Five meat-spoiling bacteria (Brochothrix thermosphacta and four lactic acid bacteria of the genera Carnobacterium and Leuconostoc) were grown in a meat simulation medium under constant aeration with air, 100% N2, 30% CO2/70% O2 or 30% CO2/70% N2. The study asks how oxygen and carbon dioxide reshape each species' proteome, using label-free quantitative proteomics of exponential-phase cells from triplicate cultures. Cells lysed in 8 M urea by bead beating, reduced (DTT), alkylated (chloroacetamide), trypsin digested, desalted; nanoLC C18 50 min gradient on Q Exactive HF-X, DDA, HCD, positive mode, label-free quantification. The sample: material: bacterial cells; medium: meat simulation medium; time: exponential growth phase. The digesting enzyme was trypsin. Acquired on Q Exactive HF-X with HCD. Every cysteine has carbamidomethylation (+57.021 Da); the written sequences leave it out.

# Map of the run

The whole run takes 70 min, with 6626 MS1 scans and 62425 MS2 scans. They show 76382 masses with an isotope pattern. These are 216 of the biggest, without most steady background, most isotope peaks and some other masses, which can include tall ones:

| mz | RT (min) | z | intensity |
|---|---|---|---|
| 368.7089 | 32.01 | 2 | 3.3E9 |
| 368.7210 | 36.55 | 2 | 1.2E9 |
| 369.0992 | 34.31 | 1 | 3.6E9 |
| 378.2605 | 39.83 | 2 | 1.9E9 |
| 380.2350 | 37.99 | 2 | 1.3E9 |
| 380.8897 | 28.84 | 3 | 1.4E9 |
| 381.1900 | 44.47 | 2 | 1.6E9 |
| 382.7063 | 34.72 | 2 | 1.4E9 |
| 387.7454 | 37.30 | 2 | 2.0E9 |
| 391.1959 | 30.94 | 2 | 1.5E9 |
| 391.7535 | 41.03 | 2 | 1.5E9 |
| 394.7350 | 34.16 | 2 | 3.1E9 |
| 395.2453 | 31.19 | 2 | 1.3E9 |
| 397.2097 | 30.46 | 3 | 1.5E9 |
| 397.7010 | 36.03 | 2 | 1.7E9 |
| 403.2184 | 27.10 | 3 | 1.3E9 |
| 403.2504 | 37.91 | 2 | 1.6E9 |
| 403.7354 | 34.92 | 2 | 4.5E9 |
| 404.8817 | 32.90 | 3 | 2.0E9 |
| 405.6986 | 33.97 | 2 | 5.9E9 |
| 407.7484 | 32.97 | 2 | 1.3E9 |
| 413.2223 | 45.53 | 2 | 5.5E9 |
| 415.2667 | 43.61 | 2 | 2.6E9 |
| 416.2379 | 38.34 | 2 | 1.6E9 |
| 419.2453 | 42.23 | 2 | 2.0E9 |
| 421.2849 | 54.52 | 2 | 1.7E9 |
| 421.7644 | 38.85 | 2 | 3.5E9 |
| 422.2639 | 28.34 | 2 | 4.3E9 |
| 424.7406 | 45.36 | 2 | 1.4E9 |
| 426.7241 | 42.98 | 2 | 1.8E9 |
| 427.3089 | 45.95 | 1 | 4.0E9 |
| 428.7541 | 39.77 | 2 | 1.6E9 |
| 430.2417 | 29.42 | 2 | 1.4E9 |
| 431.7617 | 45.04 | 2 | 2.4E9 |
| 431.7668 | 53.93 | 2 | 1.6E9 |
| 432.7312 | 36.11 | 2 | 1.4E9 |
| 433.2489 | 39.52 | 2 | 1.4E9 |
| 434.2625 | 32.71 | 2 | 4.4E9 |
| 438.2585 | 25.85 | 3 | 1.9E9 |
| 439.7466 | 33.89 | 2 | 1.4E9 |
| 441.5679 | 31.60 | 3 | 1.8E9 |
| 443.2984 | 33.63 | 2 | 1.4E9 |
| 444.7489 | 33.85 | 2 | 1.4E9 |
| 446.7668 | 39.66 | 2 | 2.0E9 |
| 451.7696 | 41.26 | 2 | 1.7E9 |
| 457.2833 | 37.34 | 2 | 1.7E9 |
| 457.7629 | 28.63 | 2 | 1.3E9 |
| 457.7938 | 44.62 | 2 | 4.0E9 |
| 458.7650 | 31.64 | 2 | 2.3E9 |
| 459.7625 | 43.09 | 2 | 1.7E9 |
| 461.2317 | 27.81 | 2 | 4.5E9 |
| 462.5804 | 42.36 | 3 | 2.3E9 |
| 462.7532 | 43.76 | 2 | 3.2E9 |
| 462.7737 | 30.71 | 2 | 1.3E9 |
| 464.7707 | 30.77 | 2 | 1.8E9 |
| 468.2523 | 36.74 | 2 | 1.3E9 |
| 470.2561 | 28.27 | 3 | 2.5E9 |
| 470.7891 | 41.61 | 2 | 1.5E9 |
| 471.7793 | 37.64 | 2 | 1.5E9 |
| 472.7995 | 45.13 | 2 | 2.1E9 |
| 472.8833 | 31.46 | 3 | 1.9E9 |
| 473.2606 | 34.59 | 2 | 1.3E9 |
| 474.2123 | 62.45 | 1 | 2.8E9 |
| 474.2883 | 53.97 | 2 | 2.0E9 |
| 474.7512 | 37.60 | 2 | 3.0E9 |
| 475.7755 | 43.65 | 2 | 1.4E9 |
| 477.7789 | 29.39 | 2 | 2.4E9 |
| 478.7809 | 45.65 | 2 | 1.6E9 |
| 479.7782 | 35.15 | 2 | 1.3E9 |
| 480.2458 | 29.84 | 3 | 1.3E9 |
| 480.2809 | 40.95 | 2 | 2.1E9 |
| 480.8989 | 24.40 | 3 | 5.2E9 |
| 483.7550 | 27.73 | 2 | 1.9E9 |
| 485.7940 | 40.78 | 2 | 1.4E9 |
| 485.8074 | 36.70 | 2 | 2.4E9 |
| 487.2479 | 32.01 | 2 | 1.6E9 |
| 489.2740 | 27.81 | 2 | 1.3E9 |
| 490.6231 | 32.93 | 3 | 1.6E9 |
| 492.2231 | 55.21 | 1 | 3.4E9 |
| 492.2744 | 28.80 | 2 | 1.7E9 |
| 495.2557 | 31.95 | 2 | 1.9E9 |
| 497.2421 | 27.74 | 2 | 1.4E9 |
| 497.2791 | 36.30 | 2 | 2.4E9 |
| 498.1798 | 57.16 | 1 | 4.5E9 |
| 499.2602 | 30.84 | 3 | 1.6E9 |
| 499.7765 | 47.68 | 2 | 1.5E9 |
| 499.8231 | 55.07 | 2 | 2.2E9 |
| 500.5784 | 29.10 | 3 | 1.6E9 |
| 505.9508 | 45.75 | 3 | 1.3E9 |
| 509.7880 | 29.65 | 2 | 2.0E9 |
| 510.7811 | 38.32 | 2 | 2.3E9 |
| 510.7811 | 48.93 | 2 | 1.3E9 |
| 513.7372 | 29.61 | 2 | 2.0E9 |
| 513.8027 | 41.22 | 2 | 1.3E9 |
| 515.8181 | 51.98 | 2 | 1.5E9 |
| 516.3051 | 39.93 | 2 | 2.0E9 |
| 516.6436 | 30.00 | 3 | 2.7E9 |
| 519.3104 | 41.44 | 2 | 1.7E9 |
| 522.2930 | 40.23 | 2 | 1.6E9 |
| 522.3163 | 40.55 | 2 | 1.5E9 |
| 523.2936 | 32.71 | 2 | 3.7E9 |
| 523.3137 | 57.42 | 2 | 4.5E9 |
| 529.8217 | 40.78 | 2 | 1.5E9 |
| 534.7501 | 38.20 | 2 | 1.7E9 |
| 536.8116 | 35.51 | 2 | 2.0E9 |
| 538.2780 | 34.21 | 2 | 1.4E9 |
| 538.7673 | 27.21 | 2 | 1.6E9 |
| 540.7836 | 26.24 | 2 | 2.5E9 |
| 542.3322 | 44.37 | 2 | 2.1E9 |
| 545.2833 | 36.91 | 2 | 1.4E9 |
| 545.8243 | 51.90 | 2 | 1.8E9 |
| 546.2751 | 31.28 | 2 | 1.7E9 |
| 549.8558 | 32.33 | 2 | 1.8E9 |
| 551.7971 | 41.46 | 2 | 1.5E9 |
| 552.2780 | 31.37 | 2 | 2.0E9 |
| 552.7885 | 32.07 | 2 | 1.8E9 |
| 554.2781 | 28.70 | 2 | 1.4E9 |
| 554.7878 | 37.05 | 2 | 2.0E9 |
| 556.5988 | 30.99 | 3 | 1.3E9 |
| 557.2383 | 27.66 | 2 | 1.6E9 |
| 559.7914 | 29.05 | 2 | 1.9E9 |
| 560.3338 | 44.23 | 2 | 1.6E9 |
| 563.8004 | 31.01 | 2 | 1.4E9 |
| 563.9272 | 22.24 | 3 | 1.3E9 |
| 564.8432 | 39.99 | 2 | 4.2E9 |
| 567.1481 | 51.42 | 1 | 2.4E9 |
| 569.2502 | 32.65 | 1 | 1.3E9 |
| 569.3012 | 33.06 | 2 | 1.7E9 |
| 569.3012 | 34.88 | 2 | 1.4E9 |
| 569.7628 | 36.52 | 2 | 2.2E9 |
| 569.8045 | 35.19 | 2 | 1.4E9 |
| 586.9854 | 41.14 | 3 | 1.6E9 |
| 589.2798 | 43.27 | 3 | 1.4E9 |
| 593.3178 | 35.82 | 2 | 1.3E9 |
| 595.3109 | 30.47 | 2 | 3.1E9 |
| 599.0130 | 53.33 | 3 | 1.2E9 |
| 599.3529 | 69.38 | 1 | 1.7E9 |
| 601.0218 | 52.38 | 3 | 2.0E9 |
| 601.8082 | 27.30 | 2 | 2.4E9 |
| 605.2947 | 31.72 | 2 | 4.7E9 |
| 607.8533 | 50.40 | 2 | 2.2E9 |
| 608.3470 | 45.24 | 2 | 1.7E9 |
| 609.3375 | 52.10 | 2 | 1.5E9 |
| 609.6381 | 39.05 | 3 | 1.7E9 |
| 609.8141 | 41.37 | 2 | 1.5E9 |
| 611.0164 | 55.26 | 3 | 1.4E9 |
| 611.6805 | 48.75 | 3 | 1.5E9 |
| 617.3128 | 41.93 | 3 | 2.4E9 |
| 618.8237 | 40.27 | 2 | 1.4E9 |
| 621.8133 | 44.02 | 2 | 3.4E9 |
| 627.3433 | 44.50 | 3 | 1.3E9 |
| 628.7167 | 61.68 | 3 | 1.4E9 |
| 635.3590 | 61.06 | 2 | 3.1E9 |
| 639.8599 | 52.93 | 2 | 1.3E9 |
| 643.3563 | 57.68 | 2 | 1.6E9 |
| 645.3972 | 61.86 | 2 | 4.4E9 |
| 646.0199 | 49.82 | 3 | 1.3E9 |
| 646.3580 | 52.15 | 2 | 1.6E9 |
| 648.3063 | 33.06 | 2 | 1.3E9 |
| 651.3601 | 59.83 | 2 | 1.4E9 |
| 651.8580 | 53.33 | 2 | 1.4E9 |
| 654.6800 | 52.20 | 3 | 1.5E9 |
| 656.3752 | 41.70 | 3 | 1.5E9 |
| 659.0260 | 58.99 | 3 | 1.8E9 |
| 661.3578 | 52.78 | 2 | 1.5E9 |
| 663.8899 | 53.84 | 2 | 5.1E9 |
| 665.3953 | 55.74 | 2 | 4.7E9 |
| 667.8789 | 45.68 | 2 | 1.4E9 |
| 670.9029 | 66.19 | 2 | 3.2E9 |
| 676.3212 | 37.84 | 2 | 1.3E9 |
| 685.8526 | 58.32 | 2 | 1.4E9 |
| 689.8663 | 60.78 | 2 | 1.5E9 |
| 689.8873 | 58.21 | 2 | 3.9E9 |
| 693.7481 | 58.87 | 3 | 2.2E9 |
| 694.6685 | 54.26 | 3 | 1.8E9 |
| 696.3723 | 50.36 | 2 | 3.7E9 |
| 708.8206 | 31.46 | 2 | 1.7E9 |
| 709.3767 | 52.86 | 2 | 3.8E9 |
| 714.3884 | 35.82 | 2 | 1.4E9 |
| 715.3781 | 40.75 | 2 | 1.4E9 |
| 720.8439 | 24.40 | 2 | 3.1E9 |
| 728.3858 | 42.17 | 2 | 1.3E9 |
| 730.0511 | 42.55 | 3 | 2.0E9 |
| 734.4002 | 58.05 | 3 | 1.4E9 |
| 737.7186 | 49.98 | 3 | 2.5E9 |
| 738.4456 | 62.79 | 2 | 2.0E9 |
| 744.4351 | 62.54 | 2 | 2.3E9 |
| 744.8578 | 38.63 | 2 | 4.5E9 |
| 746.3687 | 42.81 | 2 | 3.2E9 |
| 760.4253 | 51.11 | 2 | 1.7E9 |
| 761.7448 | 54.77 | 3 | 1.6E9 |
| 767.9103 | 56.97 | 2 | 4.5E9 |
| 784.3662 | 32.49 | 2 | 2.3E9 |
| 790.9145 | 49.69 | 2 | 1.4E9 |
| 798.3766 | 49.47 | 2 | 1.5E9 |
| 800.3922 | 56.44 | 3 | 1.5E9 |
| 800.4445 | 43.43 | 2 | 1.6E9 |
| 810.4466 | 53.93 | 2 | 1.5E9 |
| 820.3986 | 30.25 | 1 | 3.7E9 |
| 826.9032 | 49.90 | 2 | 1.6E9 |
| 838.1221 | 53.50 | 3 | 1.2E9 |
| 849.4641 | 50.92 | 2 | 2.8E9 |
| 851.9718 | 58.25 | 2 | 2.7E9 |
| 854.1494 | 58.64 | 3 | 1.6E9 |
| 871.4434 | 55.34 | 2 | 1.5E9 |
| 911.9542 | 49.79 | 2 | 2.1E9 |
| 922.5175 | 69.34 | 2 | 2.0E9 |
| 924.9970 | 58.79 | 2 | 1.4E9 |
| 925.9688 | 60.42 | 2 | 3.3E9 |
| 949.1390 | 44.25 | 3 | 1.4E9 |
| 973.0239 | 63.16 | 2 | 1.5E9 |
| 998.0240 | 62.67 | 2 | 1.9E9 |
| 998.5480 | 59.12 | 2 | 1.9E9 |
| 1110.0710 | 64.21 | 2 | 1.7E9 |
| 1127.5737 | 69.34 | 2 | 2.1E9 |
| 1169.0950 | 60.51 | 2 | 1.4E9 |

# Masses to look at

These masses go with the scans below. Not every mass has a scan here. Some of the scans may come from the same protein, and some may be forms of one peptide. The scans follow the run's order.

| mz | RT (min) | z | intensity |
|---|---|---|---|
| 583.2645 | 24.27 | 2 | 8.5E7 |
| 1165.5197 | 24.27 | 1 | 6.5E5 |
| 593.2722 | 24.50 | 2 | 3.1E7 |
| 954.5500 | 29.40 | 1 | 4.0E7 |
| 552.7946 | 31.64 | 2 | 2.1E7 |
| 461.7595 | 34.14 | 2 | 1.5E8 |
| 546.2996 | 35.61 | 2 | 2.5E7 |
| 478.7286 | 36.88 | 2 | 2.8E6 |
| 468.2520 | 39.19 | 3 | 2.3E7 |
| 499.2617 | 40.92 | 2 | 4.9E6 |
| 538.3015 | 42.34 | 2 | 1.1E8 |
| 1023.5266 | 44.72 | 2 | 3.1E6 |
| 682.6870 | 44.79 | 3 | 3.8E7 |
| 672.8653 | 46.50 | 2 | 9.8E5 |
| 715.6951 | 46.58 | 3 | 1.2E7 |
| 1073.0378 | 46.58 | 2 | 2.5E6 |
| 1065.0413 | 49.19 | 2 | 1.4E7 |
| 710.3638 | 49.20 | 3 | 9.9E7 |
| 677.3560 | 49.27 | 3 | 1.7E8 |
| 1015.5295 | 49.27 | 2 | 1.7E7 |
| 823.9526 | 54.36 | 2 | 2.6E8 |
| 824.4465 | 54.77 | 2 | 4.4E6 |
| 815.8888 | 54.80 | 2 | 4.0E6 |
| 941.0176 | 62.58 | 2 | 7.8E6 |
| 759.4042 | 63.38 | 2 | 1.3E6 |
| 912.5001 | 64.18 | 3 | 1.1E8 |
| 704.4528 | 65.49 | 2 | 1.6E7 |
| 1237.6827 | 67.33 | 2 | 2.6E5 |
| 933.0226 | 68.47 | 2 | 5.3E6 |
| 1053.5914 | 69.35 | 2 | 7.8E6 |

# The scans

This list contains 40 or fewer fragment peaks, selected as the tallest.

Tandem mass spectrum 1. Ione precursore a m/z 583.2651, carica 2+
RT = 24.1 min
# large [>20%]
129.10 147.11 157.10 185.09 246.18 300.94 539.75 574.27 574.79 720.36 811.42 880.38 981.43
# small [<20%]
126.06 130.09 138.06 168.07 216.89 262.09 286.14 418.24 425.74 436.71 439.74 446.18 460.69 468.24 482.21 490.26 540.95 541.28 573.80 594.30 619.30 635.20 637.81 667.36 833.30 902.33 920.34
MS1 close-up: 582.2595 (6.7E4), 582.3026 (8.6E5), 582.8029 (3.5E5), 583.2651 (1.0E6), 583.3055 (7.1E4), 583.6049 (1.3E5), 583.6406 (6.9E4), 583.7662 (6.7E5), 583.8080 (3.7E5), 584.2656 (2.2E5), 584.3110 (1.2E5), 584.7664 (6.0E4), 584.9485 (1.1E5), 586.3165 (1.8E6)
Top candidate: SPTCTEEDVK - 0.99
From: Probable manganese-dependent inorganic pyrophosphatase (ppaC, A0AAW9JYZ6)
Identified fragments: y1-H2O+ (129.10), y1-NH3+ (130.09), y1+ (147.11), a2+ (157.10), b2+ (185.09), y2+ (246.18), internal-TC (262.09), b3+ (286.14), b4+ (446.18), y8-H2O++ (482.21), y4+ (490.26), y9++ (539.75), p-H2O++ (574.27), y5+ (619.30), y6+ (720.36), y7+ (880.38), b8-H2O+ (902.33), b8+ (920.34), y8+ (981.43)

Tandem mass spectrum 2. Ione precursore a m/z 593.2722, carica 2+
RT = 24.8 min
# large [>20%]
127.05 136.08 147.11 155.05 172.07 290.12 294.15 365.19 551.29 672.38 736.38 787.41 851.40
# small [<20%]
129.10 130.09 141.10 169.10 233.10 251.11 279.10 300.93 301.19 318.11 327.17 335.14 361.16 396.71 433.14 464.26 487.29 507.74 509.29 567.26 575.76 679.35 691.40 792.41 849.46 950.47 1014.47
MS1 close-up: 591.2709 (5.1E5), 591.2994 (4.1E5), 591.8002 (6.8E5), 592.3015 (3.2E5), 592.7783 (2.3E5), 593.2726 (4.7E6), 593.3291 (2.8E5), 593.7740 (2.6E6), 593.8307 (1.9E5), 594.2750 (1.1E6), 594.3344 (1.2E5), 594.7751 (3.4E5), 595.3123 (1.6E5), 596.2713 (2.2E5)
Top candidate: YDDPKGDYGR - 0.90
From: LCP family protein (RAK27_09135, A0AAW9K2X6)
Identified fragments: imm(Y) (136.08), a2+ (251.11), b2+ (279.10), y7++ (396.71), y5+ (567.26), y7+ (792.41)

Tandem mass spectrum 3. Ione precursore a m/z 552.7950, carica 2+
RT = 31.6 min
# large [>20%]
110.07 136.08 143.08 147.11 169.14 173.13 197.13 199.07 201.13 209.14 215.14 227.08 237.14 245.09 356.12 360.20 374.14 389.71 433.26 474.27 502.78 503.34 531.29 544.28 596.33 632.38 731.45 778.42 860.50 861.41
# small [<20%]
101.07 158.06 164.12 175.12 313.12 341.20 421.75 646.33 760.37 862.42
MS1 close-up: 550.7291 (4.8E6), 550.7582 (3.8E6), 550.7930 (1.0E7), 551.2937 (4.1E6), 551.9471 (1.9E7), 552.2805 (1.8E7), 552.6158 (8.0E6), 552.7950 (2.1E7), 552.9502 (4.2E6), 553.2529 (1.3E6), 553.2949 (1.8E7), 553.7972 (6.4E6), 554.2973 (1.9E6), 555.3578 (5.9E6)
Top candidate: not identified

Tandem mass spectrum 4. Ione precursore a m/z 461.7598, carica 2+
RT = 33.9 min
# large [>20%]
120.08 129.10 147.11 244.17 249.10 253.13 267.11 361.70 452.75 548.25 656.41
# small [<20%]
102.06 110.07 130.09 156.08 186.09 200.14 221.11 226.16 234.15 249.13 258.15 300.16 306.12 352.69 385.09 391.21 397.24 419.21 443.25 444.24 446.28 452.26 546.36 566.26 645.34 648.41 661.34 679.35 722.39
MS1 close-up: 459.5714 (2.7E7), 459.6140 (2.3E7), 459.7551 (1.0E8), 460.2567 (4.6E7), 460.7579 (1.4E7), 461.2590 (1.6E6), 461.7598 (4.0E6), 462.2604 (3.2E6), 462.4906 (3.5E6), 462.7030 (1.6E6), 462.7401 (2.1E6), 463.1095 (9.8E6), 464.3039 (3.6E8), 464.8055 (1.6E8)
Top candidate: EHGIEIPK - 0.99
From: Probable manganese-dependent inorganic pyrophosphatase (ppaC, A0AAW9JYZ6)
Identified fragments: a1+ (102.06), imm(H) (110.07), y1-H2O+ (129.10), y1-NH3+ (130.09), y1+ (147.11), y2-H2O+ (226.16), y2+ (244.17), b2-H2O+ (249.10), b2+ (267.11), internal-GIE (300.16), b3-H2O+ (306.12), y7++ (397.24), b4-H2O+ (419.21), p-H2O++ (452.75), b5-H2O+ (548.25), b5+ (566.26), y6+ (656.41), b6-H2O+ (661.34), b6+ (679.35)

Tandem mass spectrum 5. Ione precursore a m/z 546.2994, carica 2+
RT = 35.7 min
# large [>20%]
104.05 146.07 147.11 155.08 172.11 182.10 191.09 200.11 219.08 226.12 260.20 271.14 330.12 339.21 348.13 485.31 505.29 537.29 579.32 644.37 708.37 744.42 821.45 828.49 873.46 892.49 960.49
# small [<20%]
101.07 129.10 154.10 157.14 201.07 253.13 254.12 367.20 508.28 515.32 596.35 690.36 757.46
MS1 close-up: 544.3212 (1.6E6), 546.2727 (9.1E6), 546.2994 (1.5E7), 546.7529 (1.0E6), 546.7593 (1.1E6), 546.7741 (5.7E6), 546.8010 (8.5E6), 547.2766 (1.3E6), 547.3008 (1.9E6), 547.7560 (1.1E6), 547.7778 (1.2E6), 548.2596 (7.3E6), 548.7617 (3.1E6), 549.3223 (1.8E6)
Top candidate: QAAIEATM(ox)LK - 0.99
From: Probable manganese-dependent inorganic pyrophosphatase (ppaC, A0AAW9JYZ6)
Identified fragments: a1+ (101.07), imm(M) (104.05), y1-H2O+ (129.10), y1+ (147.11), a2+ (172.11), b2-H2O+ (182.10), b2+ (200.11), b3-H2O+ (253.13), b3-NH3+ (254.12), y2+ (260.20), b3+ (271.14), b4-NH3+ (367.20), y4+ (508.28), y5-CH4SO+ (515.32), p-H2O++ (537.29), y5+ (579.32), y6-CH4SO+ (644.37), y6-H2O+ (690.36), y6+ (708.37), y7-CH4SO+ (757.46), y7+ (821.45), y8-CH4SO+ (828.49), y8+ (892.49)
Probable second peptide in the scan: MSEMQPQLK/2 at m/z 546.28, with b2+ (219.08), b3+ (348.13), y4+ (485.31), y6+ (744.42), y7+ (873.46), y8+ (960.49)

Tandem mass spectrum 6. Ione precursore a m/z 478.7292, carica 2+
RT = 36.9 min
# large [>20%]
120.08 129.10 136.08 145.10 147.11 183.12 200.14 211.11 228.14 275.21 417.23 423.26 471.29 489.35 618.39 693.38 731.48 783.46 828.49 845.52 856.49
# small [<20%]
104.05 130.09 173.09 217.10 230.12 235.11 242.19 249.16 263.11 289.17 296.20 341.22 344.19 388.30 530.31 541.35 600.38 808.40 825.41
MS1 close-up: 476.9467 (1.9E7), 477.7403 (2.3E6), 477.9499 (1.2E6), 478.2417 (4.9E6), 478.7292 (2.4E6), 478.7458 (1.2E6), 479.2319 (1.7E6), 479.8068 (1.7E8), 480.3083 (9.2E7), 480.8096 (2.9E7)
Top candidate: MGIDEYTK - 0.90
From: Ribosomal RNA large subunit methyltransferase H (rlmH, A0AAW9K526)
Identified fragments: imm(M) (104.05), y1-NH3+ (130.09), imm(Y) (136.08), y1+ (147.11), y7+ (825.41)

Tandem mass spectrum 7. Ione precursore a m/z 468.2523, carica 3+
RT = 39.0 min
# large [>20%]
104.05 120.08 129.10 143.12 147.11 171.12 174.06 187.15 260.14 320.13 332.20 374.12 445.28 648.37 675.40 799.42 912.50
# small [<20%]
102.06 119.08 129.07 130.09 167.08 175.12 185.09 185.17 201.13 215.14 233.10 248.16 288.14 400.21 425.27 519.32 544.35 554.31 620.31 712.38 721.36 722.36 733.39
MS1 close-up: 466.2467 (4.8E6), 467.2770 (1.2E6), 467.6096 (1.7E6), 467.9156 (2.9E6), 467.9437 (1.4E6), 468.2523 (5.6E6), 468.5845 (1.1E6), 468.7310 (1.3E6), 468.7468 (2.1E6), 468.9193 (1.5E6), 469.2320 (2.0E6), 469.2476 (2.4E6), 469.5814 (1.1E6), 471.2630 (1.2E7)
Top candidate: FYIIDFINETK - 0.40; NLTSVNGKVDNNK - 0.10
More than one peptide fits the precursor and some of the fragments.
From: Butirosin biosynthesis protein H N-terminal domain-containing protein (RAK27_02315, A0AAW9K2G3), if the peptide is right
Identified fragments (first sequence): imm(F) (120.08), y1-NH3+ (130.09), y1+ (147.11), y2+ (248.16), y6-H2O+ (733.39), b6+ (799.42), b7+ (912.50)

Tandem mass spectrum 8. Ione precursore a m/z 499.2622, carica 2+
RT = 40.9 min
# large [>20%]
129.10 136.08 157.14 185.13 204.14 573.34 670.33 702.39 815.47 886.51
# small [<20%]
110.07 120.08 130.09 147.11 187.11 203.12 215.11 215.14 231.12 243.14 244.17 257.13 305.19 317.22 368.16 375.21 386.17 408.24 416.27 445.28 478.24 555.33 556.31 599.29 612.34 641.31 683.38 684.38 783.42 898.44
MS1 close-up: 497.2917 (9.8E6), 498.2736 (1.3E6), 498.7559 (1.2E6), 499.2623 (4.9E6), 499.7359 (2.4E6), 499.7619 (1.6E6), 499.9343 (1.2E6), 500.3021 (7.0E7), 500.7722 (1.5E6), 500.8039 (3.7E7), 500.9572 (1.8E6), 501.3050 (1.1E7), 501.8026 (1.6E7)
Top candidate: VDIAMYSAK - 0.99
From: EAL domain-containing protein (RAK27_11105, A0AAW9KAH5)
Identified fragments: y1-H2O+ (129.10), y1-NH3+ (130.09), imm(Y) (136.08), y1+ (147.11), a2+ (187.11), b2+ (215.11), y3+ (305.19), y5+ (599.29), y6+ (670.33), y7+ (783.42), y8+ (898.44)

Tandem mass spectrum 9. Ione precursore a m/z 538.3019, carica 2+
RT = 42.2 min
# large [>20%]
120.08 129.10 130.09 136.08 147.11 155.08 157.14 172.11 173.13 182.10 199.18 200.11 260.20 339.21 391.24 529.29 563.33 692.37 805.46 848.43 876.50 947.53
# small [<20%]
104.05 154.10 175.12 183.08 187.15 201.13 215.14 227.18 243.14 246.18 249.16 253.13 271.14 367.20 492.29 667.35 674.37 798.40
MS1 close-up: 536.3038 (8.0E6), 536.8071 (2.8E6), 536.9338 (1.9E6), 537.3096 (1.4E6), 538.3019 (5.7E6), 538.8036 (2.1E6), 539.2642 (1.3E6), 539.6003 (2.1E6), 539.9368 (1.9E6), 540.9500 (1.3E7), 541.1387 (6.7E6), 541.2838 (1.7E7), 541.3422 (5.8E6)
Compared with scan 5, this peptide measures about 15.99 Da lighter. The peaks in common include scan 5's b2+, b3+, y1+ and y2+. Moved by the same mass: that scan's y4+ to 492.29, y5+ to 563.33, y6+ to 692.37, y7+ to 805.46, y8+ to 876.50.
Top candidate: QAAIEATMLK - 0.99
From: Probable manganese-dependent inorganic pyrophosphatase (ppaC, A0AAW9JYZ6)
Identified fragments: imm(M) (104.05), y1-H2O+ (129.10), y1-NH3+ (130.09), y1+ (147.11), a2+ (172.11), b2-H2O+ (182.10), b2-NH3+ (183.08), b2+ (200.11), internal-IE-CO (215.14), internal-IE (243.14), b3-H2O+ (253.13), y2+ (260.20), b3+ (271.14), b4-NH3+ (367.20), y3+ (391.24), y4+ (492.29), p-H2O++ (529.29), y5+ (563.33), b7-H2O+ (667.35), y6-H2O+ (674.37), y6+ (692.37), b8-H2O+ (798.40), y7+ (805.46), y8+ (876.50), y9+ (947.53)

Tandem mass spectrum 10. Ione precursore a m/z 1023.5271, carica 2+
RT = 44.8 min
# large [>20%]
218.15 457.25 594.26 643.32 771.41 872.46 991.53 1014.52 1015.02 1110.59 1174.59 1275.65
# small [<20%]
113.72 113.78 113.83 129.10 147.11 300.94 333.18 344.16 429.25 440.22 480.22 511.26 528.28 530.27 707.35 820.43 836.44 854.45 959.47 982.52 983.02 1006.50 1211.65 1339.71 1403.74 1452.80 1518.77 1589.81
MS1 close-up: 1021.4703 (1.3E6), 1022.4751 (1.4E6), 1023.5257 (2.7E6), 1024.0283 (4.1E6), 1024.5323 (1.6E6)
Top candidate: AGTNLADKTPEQLLNM(ox)DAK - 0.99
From: Probable manganese-dependent inorganic pyrophosphatase (ppaC, A0AAW9JYZ6)
Identified fragments: y1-H2O+ (129.10), y1+ (147.11), y2+ (218.15), y3+ (333.18), b4+ (344.16), a5+ (429.25), b5-NH3+ (440.22), b5+ (457.25), y4+ (480.22), b6-NH3+ (511.26), b6+ (528.28), y9-H2O++ (530.27), y5+ (594.26), b7+ (643.32), y6+ (707.35), b8+ (771.41), y7+ (820.43), b9-H2O+ (854.45), b9+ (872.46), p-CH4SO++ (991.53), p-H2O++ (1014.52), p-NH3++ (1015.02), y10-CH4SO+ (1110.59), y10+ (1174.59), y11-CH4SO+ (1211.65), y11+ (1275.65), b13+ (1339.71), y12+ (1403.74), b14+ (1452.80), y13+ (1518.77), y14+ (1589.81)

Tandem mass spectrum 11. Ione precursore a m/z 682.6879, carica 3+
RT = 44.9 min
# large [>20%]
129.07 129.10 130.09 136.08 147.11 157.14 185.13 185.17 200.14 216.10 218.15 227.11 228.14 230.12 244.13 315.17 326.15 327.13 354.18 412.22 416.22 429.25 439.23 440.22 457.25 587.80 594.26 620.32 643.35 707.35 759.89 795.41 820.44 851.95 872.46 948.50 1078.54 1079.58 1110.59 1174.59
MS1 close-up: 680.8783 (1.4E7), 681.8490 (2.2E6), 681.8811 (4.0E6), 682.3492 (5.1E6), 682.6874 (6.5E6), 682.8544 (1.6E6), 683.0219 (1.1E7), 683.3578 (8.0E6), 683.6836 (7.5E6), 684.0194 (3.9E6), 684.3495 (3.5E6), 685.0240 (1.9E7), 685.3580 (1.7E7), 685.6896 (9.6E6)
The same neutral mass as scan 10, in a different charge state and at about the same time. Recurring here: that scan's b5+, b9+, y1+, y2+, y5+, y6+, y7+ and y10+.
Top candidate: AGTNLADKTPEQLLNM(ox)DAK - 0.99
From: Probable manganese-dependent inorganic pyrophosphatase (ppaC, A0AAW9JYZ6)
Identified fragments: b2+ (129.07), y1-H2O+ (129.10), y1-NH3+ (130.09), y1+ (147.11), internal-LA-CO (157.14), internal-LA (185.13), y2-H2O+ (200.14), internal-TN (216.10), y2+ (218.15), internal-PE (227.11), internal-NL (228.14), b3+ (230.12), internal-DK (244.13), y3-H2O+ (315.17), b4-H2O+ (326.15), b4-NH3+ (327.13), y6++ (354.18), y4-CH4SO+ (416.22), a5+ (429.25), b5-H2O+ (439.23), b5-NH3+ (440.22), b5+ (457.25), y10++ (587.80), y5+ (594.26), y6-CH4SO+ (643.35), y6+ (707.35), y13++ (759.89), y14++ (795.41), y7+ (820.44), y15++ (851.95), b9+ (872.46), y8+ (948.50), y10-CH4SO+ (1110.59), y10+ (1174.59)

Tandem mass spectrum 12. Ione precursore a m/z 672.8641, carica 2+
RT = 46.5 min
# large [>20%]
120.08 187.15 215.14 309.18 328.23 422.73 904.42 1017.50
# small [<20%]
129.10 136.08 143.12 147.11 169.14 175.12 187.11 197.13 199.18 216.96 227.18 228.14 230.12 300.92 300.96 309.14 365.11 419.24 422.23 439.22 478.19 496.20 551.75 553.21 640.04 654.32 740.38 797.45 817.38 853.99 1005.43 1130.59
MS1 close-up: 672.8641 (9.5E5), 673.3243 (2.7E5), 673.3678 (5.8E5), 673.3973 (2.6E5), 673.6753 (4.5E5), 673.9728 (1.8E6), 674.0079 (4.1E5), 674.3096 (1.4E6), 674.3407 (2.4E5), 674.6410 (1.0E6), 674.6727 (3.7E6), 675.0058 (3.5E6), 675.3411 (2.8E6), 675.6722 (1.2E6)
Top candidate: TLIISYSQYEK - 0.99
From: EAL domain-containing protein (RAK27_11105, A0AAW9KAH5)
Identified fragments: y1-H2O+ (129.10), imm(Y) (136.08), y1+ (147.11), a2+ (187.15), b2-H2O+ (197.13), internal-LI-CO (199.18), b2+ (215.14), internal-LI (227.18), b3+ (328.23), y3+ (439.22), y5+ (654.32), y6+ (817.38), y7+ (904.42), y8+ (1017.50), y9+ (1130.59)

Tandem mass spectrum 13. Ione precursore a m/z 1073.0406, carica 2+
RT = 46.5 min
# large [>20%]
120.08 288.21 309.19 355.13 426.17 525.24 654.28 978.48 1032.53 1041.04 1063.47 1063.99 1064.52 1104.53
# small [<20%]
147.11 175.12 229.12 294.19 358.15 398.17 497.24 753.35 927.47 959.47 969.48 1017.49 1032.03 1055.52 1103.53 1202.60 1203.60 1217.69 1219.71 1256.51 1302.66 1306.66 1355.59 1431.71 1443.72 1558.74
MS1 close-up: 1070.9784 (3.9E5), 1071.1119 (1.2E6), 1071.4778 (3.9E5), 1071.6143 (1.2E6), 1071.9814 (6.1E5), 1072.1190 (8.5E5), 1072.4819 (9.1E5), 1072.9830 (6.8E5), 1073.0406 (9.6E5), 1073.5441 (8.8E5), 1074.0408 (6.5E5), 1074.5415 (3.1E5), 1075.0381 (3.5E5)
Top candidate: QVM(ox)LVDHNEFQQSVADIR - 0.90
From: Probable manganese-dependent inorganic pyrophosphatase (ppaC, A0AAW9JYZ6)
Identified fragments: imm(F) (120.08), y1+ (175.12), y2+ (288.21), b3-NH3+ (358.15), y16-CH4SO++ (927.47), y16++ (959.47), p-CH4SO++ (1041.04), p-NH3++ (1064.52), y11+ (1306.66), y12+ (1443.72), y13+ (1558.74)

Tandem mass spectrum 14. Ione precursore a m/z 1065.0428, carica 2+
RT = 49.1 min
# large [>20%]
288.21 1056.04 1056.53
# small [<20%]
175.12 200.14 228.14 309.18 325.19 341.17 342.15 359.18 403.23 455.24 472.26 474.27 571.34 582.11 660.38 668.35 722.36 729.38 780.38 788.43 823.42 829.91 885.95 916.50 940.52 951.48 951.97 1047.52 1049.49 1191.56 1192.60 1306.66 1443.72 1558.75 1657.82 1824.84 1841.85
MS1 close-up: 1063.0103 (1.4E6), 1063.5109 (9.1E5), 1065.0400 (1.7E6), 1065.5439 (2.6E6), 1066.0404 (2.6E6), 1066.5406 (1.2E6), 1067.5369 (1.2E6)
Against scan 13, the neutral mass is about 16.00 Da lighter. Recurring here: scan 13's y1+, y2+, y11+, y12+ and y13+. Moved by the same mass, divided by the ion's charge: scan 13's y16++ to 951.48.
Top candidate: QVMLVDHNEFQQSVADIR - 0.99
From: Probable manganese-dependent inorganic pyrophosphatase (ppaC, A0AAW9JYZ6)
Identified fragments: y1+ (175.12), a2+ (200.14), b2+ (228.14), y2+ (288.21), b3-H2O+ (341.17), b3-NH3+ (342.15), b3+ (359.18), y3+ (403.23), b4-NH3+ (455.24), b4+ (472.26), y4+ (474.27), b5+ (571.34), y6+ (660.38), b6-H2O+ (668.35), y12++ (722.36), y7+ (788.43), b7+ (823.42), y15++ (885.95), y8+ (916.50), y16++ (951.48), y16++ M+1 (951.97), b9-NH3+ (1049.49), p-H2O++ (1056.04), p-NH3++ (1056.53), y11+ (1306.66), y12+ (1443.72), y13+ (1558.75), y14+ (1657.82), b16-NH3+ (1824.84)

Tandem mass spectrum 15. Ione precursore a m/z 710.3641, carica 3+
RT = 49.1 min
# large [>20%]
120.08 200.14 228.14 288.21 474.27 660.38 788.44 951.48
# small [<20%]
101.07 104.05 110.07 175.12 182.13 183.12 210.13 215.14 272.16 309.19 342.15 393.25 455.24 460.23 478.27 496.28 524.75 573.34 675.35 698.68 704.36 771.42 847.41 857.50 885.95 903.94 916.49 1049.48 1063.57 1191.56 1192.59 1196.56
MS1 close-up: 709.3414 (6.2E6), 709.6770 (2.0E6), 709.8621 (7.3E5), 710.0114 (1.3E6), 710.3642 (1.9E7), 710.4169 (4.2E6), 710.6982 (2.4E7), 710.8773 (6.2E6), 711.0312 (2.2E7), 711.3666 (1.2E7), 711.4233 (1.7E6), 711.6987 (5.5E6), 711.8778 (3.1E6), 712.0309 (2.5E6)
The same neutral mass as scan 14, in a different charge state and at about the same time. Shared peaks include scan 14's y1+, y2+, y4+, y6+, y7+, y8+, y15++ and y16++.
Top candidate: QVMLVDHNEFQQSVADIR - 0.99
From: Probable manganese-dependent inorganic pyrophosphatase (ppaC, A0AAW9JYZ6)
Identified fragments: a1+ (101.07), imm(M) (104.05), imm(H) (110.07), imm(F) (120.08), y1+ (175.12), a2+ (200.14), b2-H2O+ (210.13), b2+ (228.14), y2+ (288.21), b3-NH3+ (342.15), b4-NH3+ (455.24), b8-H2O++ (460.23), y4+ (474.27), b9-H2O++ (524.75), y5+ (573.34), y6+ (660.38), p-H2O+++ (704.36), y7+ (788.44), y15++ (885.95), y8+ (916.49), y16++ (951.48), b9-NH3+ (1049.48), y9+ (1063.57), b10-NH3+ (1196.56)

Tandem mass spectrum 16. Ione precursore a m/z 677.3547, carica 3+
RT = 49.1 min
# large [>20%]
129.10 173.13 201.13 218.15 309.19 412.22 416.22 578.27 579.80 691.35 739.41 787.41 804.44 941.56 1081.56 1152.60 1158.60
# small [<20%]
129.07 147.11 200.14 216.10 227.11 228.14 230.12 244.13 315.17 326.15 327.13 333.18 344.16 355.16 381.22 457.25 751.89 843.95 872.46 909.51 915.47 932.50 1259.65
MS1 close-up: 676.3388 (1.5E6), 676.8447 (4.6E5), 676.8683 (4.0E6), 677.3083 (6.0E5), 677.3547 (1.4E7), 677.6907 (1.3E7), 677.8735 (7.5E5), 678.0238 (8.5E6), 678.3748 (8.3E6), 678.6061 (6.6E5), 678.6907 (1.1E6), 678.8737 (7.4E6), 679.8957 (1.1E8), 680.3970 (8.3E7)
Compared with scan 10, the neutral mass is about 16.00 Da lighter. Shared peaks include that scan's b5+, b9+, y1+, y2+ and y3+. Shifted by that mass: scan 10's y5+ to 578.27, y6+ to 691.35, y7+ to 804.44, y10+ to 1158.60, y11+ to 1259.65.
Top candidate: AGTNLADKTPEQLLNMDAK - 0.99
From: Probable manganese-dependent inorganic pyrophosphatase (ppaC, A0AAW9JYZ6)
Identified fragments: b2+ (129.07), y1-H2O+ (129.10), y1+ (147.11), y2-H2O+ (200.14), y2-NH3+ (201.13), internal-TN (216.10), y2+ (218.15), internal-PE (227.11), internal-NL (228.14), b3+ (230.12), internal-DK (244.13), y3-H2O+ (315.17), b4-H2O+ (326.15), b4-NH3+ (327.13), y3+ (333.18), internal-PEQ (355.16), internal-ADKT (416.22), b5+ (457.25), y5+ (578.27), y10++ (579.80), y6+ (691.35), y13++ (751.89), y14++ (787.41), y7+ (804.44), y15++ (843.95), b9+ (872.46), y8-NH3+ (915.47), y8+ (932.50), y10+ (1158.60), y11+ (1259.65)
Probable second peptide in the scan: SIAGDGLSTAVFSK/2 at m/z 676.87, with y3+ (381.22), y7+ (739.41), y9+ (909.51), y11+ (1081.56), y12+ (1152.60)

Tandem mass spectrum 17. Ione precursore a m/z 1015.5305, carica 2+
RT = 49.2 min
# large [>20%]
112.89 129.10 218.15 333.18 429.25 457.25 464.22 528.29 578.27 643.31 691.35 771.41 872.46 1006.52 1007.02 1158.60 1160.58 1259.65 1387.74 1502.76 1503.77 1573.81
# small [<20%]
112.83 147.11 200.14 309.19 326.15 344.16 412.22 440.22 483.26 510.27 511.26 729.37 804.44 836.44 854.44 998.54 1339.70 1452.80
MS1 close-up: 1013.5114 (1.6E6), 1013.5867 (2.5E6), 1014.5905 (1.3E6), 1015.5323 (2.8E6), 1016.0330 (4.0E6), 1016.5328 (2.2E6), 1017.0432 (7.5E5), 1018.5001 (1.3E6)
Same neutral mass as scan 16, in a different charge state and at about the same time. Shared peaks include that scan's y1+, y2+, y3+, y5+, y6+, y7+, y10+ and y11+.
Top candidate: AGTNLADKTPEQLLNMDAK - 0.99
From: Probable manganese-dependent inorganic pyrophosphatase (ppaC, A0AAW9JYZ6)
Identified fragments: y1-H2O+ (129.10), y1+ (147.11), y2-H2O+ (200.14), y2+ (218.15), b4-H2O+ (326.15), y3+ (333.18), b4+ (344.16), a5+ (429.25), b5-NH3+ (440.22), b5+ (457.25), y4+ (464.22), b6-H2O+ (510.27), b6-NH3+ (511.26), b6+ (528.29), y5+ (578.27), b7+ (643.31), y6+ (691.35), b8+ (771.41), y7+ (804.44), b9-H2O+ (854.44), b9+ (872.46), p-H2O++ (1006.52), p-NH3++ (1007.02), y10+ (1158.60), y11+ (1259.65), b13+ (1339.70), y12+ (1387.74), b14+ (1452.80), y13+ (1502.76), y13+ M+1 (1503.77), y14+ (1573.81)

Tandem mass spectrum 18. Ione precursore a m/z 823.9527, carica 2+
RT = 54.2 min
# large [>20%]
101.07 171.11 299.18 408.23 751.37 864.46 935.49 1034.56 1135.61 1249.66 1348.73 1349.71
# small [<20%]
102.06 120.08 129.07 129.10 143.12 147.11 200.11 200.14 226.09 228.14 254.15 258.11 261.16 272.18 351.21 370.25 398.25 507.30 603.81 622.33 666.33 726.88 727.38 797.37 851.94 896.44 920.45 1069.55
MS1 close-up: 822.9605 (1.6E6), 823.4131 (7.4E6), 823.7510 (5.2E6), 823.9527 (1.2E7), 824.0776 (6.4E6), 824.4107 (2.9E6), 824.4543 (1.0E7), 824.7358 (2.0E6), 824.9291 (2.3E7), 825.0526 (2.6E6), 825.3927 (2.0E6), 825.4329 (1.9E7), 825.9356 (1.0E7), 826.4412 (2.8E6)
Top candidate: VAQVNTVAIEDVFNK - 0.99
From: Probable manganese-dependent inorganic pyrophosphatase (ppaC, A0AAW9JYZ6)
Identified fragments: imm(Q) (101.07), imm(E) (102.06), imm(F) (120.08), y1-H2O+ (129.10), a2+ (143.12), y1+ (147.11), b2+ (171.11), internal-AQ (200.11), internal-QV-CO (200.14), internal-QV (228.14), y2+ (261.16), b3+ (299.18), a4+ (370.25), b4+ (398.25), y3+ (408.23), y4+ (507.30), y5+ (622.33), y6+ (751.37), y7+ (864.46), y8+ (935.49), y9+ (1034.56), y10+ (1135.61), y11+ (1249.66), y12+ (1348.73)
Probable second peptide in the scan: GAELEAAIAAM(ox)KDGEVVMFENTR/3 at m/z 823.41, with b2+ (129.07), b3+ (258.11), y5+ (666.33), y6+ (797.37), y7+ (896.44)

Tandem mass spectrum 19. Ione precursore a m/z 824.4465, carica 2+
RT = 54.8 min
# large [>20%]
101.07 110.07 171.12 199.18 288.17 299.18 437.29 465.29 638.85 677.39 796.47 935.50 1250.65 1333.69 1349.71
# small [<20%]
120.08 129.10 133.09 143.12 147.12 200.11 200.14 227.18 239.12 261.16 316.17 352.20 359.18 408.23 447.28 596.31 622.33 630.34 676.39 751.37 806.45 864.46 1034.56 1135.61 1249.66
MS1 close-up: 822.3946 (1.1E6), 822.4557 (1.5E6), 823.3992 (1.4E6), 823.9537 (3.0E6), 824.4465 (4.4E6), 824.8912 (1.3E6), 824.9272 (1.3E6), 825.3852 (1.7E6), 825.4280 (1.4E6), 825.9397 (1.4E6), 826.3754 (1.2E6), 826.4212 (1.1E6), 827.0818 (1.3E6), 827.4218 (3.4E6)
Compared with scan 18, the neutral mass is about 0.99 Da heavier. The peaks in common include scan 18's y2+, y3+, y5+, y6+, y7+, y8+, y9+ and y10+. Shifted by that mass: that scan's y11+ to 1250.65, y12+ to 1349.71.
Top candidate: VAQVN(deam)TVAIEDVFNK - 0.98
From: Probable manganese-dependent inorganic pyrophosphatase (ppaC, A0AAW9JYZ6)
Identified fragments: imm(Q) (101.07), imm(F) (120.08), y1-H2O+ (129.10), a2+ (143.12), y1+ (147.12), b2+ (171.12), y2+ (261.16), b3+ (299.18), y3+ (408.23), b6-H2O+ (596.31), y5+ (622.33), y6+ (751.37), y7+ (864.46), y8+ (935.50), y9+ (1034.56), y10+ (1135.61), y11+ (1250.65), y12+ (1349.71)

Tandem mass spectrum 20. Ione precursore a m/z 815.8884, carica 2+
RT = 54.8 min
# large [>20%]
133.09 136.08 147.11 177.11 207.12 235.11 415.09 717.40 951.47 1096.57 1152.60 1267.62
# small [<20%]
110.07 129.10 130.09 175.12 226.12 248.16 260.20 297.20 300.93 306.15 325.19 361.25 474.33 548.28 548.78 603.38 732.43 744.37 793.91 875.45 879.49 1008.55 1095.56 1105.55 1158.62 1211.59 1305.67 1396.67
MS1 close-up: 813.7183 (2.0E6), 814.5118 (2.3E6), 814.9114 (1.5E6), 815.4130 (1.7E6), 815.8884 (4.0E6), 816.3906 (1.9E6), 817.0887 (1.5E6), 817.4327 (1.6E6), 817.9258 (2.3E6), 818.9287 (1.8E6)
Top candidate: AYEDGSEFEELLTK - 0.99
From: EAL domain-containing protein (RAK27_11105, A0AAW9KAH5)
Identified fragments: y1-H2O+ (129.10), y1-NH3+ (130.09), imm(Y) (136.08), y1+ (147.11), a2+ (207.12), b2+ (235.11), y2+ (248.16), y3+ (361.25), y4+ (474.33), y9++ (548.28), y5+ (603.38), y6+ (732.43), y7+ (879.49), y8+ (1008.55), y9+ (1095.56), y9+ M+1 (1096.57), y10+ (1152.60), y11+ (1267.62), y12+ (1396.67)

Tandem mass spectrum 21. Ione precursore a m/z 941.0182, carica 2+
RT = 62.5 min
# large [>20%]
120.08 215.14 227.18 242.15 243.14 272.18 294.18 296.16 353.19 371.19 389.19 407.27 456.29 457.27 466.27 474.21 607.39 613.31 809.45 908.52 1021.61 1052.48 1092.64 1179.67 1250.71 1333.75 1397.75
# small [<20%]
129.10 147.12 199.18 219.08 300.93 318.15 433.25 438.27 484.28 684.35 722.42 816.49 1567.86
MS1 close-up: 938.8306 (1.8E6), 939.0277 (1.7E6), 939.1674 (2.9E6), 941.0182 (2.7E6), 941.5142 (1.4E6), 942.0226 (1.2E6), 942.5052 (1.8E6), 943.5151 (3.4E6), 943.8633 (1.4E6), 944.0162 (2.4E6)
Top candidate: EIAGLM(ox)ASAIVSDSLLFK - 0.99
From: Probable manganese-dependent inorganic pyrophosphatase (ppaC, A0AAW9JYZ6)
Identified fragments: imm(F) (120.08), y1-H2O+ (129.10), y1+ (147.12), internal-LL-CO (199.18), a2+ (215.14), internal-M(ox)A (219.08), internal-LL (227.18), internal-IAG (242.15), b2+ (243.14), y2+ (294.18), b3-H2O+ (296.16), internal-GLM(ox) (318.15), b4-H2O+ (353.19), b4+ (371.19), internal-AGLM(ox) (389.19), y3+ (407.27), a5+ (456.29), b5-H2O+ (466.27), b5+ (484.28), y5+ (607.39), b6-H2O+ (613.31), b7-H2O+ (684.35), y6+ (722.42), y7+ (809.45), y8+ (908.52), y9+ (1021.61), y10+ (1092.64), y11+ (1179.67), y12+ (1250.71), y13-CH4SO+ (1333.75), y13+ (1397.75), y15+ (1567.86)

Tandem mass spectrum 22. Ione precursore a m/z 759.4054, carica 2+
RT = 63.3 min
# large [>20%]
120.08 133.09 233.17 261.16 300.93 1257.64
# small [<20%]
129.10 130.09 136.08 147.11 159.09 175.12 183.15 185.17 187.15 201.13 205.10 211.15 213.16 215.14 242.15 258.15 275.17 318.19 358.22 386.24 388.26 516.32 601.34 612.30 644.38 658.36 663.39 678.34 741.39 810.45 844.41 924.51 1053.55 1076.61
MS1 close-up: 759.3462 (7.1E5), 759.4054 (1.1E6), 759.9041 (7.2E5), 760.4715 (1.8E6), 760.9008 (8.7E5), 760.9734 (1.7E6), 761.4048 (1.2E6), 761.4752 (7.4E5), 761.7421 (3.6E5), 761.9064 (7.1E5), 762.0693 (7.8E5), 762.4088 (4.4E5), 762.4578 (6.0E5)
Top candidate: FIGFENFFQLQK - 0.99
From: Spermidine/putrescine import ATP-binding protein PotA (potA, A0AAW9JVE8)
Identified fragments: imm(F) (120.08), y1-H2O+ (129.10), y1-NH3+ (130.09), y1+ (147.11), internal-GF (205.10), a2+ (233.17), internal-QL (242.15), y2-NH3+ (258.15), b2+ (261.16), y2+ (275.17), b3+ (318.19), y3+ (388.26), y4+ (516.32), y5+ (663.39), y6+ (810.45), y7+ (924.51), y8+ (1053.55), y10+ (1257.64)

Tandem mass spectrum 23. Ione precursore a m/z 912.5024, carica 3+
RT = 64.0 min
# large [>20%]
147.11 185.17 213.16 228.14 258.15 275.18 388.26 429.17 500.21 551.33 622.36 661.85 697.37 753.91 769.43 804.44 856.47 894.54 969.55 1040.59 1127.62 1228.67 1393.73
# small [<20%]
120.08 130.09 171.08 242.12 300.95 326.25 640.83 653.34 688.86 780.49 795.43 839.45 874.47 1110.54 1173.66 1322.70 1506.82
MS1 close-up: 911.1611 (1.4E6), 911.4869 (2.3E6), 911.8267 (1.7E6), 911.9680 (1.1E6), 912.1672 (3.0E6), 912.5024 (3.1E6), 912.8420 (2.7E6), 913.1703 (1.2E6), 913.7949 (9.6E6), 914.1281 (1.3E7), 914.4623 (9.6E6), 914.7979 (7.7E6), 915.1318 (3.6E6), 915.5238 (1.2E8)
Top candidate: VLIFGHLNPDTDAITSAISFAYLQK via the M+1 peak - 0.99
From: Probable manganese-dependent inorganic pyrophosphatase (ppaC, A0AAW9JYZ6)
Identified fragments: imm(F) (120.08), y1-NH3+ (130.09), y1+ (147.11), a2+ (185.17), b2+ (213.16), internal-LN (228.14), y2-NH3+ (258.15), y2+ (275.18), b3+ (326.25), y3+ (388.26), internal-PDTD (429.17), internal-PDTDA (500.21), y4+ (551.33), y5+ (622.36), b12-NH3++ (653.34), b12++ (661.85), b13-NH3++ (688.86), b13++ (697.37), b14++ (753.91), y6+ (769.43), b7+ (780.49), b15-H2O++ (795.43), b15++ (804.44), y7-NH3+ (839.45), y7+ (856.47), b17-H2O++ (874.47), b8+ (894.54), y8+ (969.55), y9+ (1040.59), y10+ (1127.62), y11+ (1228.67), b12+ (1322.70), b13+ (1393.73), b14+ (1506.82)

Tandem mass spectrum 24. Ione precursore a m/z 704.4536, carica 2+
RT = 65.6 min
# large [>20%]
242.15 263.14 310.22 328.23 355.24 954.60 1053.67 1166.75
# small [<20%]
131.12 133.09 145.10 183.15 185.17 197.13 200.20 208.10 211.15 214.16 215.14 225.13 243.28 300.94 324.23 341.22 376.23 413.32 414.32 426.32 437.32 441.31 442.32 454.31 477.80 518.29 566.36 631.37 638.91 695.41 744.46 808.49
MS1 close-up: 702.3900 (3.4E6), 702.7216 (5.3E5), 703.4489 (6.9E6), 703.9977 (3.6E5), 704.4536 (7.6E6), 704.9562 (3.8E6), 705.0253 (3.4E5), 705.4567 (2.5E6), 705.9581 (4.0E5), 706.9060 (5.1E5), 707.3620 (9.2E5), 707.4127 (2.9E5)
Top candidate: IQIVPIIIEELK - 0.99
From: EAL domain-containing protein (RAK27_11105, A0AAW9KAH5)
Identified fragments: internal-PI-CO (183.15), internal-VP (197.13), internal-PI (211.15), a2+ (214.16), b2-NH3+ (225.13), b2+ (242.15), internal-IVP (310.22), internal-PII (324.23), internal-QIV (341.22), b3+ (355.24), b4+ (454.31), y8++ (477.80), y4+ (518.29), internal-PIIIE (566.36), y5+ (631.37), y11-H2O++ (638.91), internal-PIIIEE (695.41), y6+ (744.46), y8+ (954.60), y9+ (1053.67), y10+ (1166.75)

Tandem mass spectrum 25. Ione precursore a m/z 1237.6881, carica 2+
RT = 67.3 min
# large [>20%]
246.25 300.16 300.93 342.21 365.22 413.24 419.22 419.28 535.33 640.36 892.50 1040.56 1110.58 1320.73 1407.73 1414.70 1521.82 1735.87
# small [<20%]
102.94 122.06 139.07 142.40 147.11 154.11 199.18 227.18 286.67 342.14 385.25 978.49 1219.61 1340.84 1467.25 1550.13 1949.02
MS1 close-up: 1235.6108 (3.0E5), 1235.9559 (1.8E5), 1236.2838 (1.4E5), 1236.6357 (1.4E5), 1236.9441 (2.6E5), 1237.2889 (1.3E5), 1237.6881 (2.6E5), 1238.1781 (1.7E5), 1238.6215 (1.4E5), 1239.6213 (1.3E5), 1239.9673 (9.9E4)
Top candidate: IIDAIGGVDVNSPLAFELDGIAFK - 0.90
From: LCP family protein (RAK27_09135, A0AAW9K2X6)
Identified fragments: y1+ (147.11), a2+ (199.18), b2+ (227.18), internal-IDA (300.16), b3+ (342.21), y3+ (365.22), a4+ (385.25), b4+ (413.24), y5+ (535.33), b7+ (640.36), y8+ (892.50), y10+ (1110.58), y12+ (1320.73), y13+ (1407.73), y14+ (1521.82), y16+ (1735.87), y19+ (1949.02)

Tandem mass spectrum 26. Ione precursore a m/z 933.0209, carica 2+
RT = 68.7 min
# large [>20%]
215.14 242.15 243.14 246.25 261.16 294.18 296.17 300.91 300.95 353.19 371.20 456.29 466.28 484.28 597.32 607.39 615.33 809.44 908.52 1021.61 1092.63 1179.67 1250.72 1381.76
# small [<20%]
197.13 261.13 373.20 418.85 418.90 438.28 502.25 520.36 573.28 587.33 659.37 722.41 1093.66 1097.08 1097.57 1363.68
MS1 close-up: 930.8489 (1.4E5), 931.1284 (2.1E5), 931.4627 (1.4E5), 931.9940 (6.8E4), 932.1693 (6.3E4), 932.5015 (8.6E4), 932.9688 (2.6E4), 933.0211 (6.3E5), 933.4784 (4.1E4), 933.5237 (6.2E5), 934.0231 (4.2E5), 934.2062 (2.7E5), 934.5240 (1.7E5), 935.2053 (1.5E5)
Against scan 21, the neutral mass is about 15.99 Da lighter. The peaks in common include scan 21's y2+, y5+, y7+, y8+, y9+, y10+, y11+ and y12+. Moved by the same mass: that scan's y13+ to 1381.76.
Top candidate: EIAGLMASAIVSDSLLFK - 0.99
From: Probable manganese-dependent inorganic pyrophosphatase (ppaC, A0AAW9JYZ6)
Identified fragments: a2+ (215.14), internal-IAG (242.15), b2+ (243.14), internal-LF (261.16), y2+ (294.18), b3-H2O+ (296.17), b4-H2O+ (353.19), b4+ (371.20), internal-AGLM (373.20), a5+ (456.29), b5-H2O+ (466.28), b5+ (484.28), y4+ (520.36), a6+ (587.33), b6-H2O+ (597.32), y5+ (607.39), b6+ (615.33), y7+ (809.44), y8+ (908.52), y9+ (1021.61), y10+ (1092.63), y11+ (1179.67), y12+ (1250.72), y13+ (1381.76)

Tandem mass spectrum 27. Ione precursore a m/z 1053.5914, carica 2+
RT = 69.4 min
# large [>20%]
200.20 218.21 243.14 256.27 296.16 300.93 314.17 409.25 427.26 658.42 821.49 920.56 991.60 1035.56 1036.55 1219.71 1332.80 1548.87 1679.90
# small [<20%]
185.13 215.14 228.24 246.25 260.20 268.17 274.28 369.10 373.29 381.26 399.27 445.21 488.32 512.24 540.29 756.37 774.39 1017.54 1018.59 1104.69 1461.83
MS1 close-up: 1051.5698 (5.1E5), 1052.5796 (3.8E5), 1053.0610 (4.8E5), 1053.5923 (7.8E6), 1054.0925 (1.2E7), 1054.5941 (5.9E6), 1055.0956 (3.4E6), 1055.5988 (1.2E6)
Top candidate: ELAIMSEIDLAVYGLDLLK - 0.99
From: Probable manganese-dependent inorganic pyrophosphatase (ppaC, A0AAW9JYZ6)
Identified fragments: internal-LA (185.13), a2+ (215.14), b2+ (243.14), y2+ (260.20), b3-H2O+ (296.16), b3+ (314.17), y3+ (373.29), b4-H2O+ (409.25), b4+ (427.26), y4+ (488.32), b5-H2O+ (540.29), y6+ (658.42), b7-H2O+ (756.37), y7+ (821.49), y8+ (920.56), y9+ (991.60), y10+ (1104.69), y11+ (1219.71), y12+ (1332.80), y13+ (1461.83), y14+ (1548.87), y15+ (1679.90)

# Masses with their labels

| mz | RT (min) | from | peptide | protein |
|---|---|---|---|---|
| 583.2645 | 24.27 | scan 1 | SPTCTEEDVK | ppaC |
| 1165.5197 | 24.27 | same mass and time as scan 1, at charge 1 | SPTCTEEDVK | ppaC |
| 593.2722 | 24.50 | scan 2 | YDDPKGDYGR | LCP family protein (A0AAW9K2X6) |
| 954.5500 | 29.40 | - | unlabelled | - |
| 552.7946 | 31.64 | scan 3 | unlabelled | - |
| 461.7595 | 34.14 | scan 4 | EHGIEIPK | ppaC |
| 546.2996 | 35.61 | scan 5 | QAAIEATM(ox)LK | ppaC |
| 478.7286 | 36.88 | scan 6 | MGIDEYTK | rlmH |
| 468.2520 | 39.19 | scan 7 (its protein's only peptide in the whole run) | FYIIDFINETK (only a guess) | Butirosin biosynthesis protein H N-terminal domain-containing protein (A0AAW9K2G3), if the peptide is right (rests on one peptide) |
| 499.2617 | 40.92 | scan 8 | VDIAMYSAK | EAL domain-containing protein (A0AAW9KAH5) |
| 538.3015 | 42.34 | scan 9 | QAAIEATMLK | ppaC |
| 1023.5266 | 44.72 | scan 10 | AGTNLADKTPEQLLNM(ox)DAK | ppaC |
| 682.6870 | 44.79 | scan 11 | AGTNLADKTPEQLLNM(ox)DAK | ppaC |
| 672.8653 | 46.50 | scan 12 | TLIISYSQYEK | EAL domain-containing protein (A0AAW9KAH5) |
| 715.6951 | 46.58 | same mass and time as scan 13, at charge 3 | QVM(ox)LVDHNEFQQSVADIR | ppaC |
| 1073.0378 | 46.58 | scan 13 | QVM(ox)LVDHNEFQQSVADIR | ppaC |
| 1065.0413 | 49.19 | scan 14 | QVMLVDHNEFQQSVADIR | ppaC |
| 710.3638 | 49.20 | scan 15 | QVMLVDHNEFQQSVADIR | ppaC |
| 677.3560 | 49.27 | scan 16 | AGTNLADKTPEQLLNMDAK | ppaC |
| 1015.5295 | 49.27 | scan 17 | AGTNLADKTPEQLLNMDAK | ppaC |
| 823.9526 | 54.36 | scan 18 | VAQVNTVAIEDVFNK | ppaC |
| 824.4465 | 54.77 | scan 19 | VAQVN(deam)TVAIEDVFNK | ppaC |
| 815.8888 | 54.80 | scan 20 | AYEDGSEFEELLTK | EAL domain-containing protein (A0AAW9KAH5) |
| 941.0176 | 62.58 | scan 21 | EIAGLM(ox)ASAIVSDSLLFK | ppaC |
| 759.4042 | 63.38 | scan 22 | FIGFENFFQLQK | potA |
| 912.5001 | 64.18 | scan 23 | VLIFGHLNPDTDAITSAISFAYLQK via the M+1 peak | ppaC |
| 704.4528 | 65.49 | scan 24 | IQIVPIIIEELK | EAL domain-containing protein (A0AAW9KAH5) |
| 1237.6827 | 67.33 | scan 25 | IIDAIGGVDVNSPLAFELDGIAFK | LCP family protein (A0AAW9K2X6) |
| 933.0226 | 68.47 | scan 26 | EIAGLMASAIVSDSLLFK | ppaC |
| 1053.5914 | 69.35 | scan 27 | ELAIMSEIDLAVYGLDLLK | ppaC |

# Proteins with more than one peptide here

- Scans 1, 4, 5, 9, 10, 11, 13, 14, 15, 16, 17, 18, 19, 21, 23, 26 and 27: 9 peptides of Probable manganese-dependent inorganic pyrophosphatase (ppaC, A0AAW9JYZ6). These scans cover residues 4-28, 70-87, 129-164, 168-205 and 216-240 of its 308 residues.
- Scans 2 and 25: 2 peptides of LCP family protein (RAK27_09135, A0AAW9K2X6). These scans cover residues 157-180 and 199-208 of its 304 residues.
- Scans 8, 12, 20 and 24: 4 peptides of EAL domain-containing protein (RAK27_11105, A0AAW9KAH5). These scans cover residues 341-352, 510-532 and 541-551 of its 809 residues.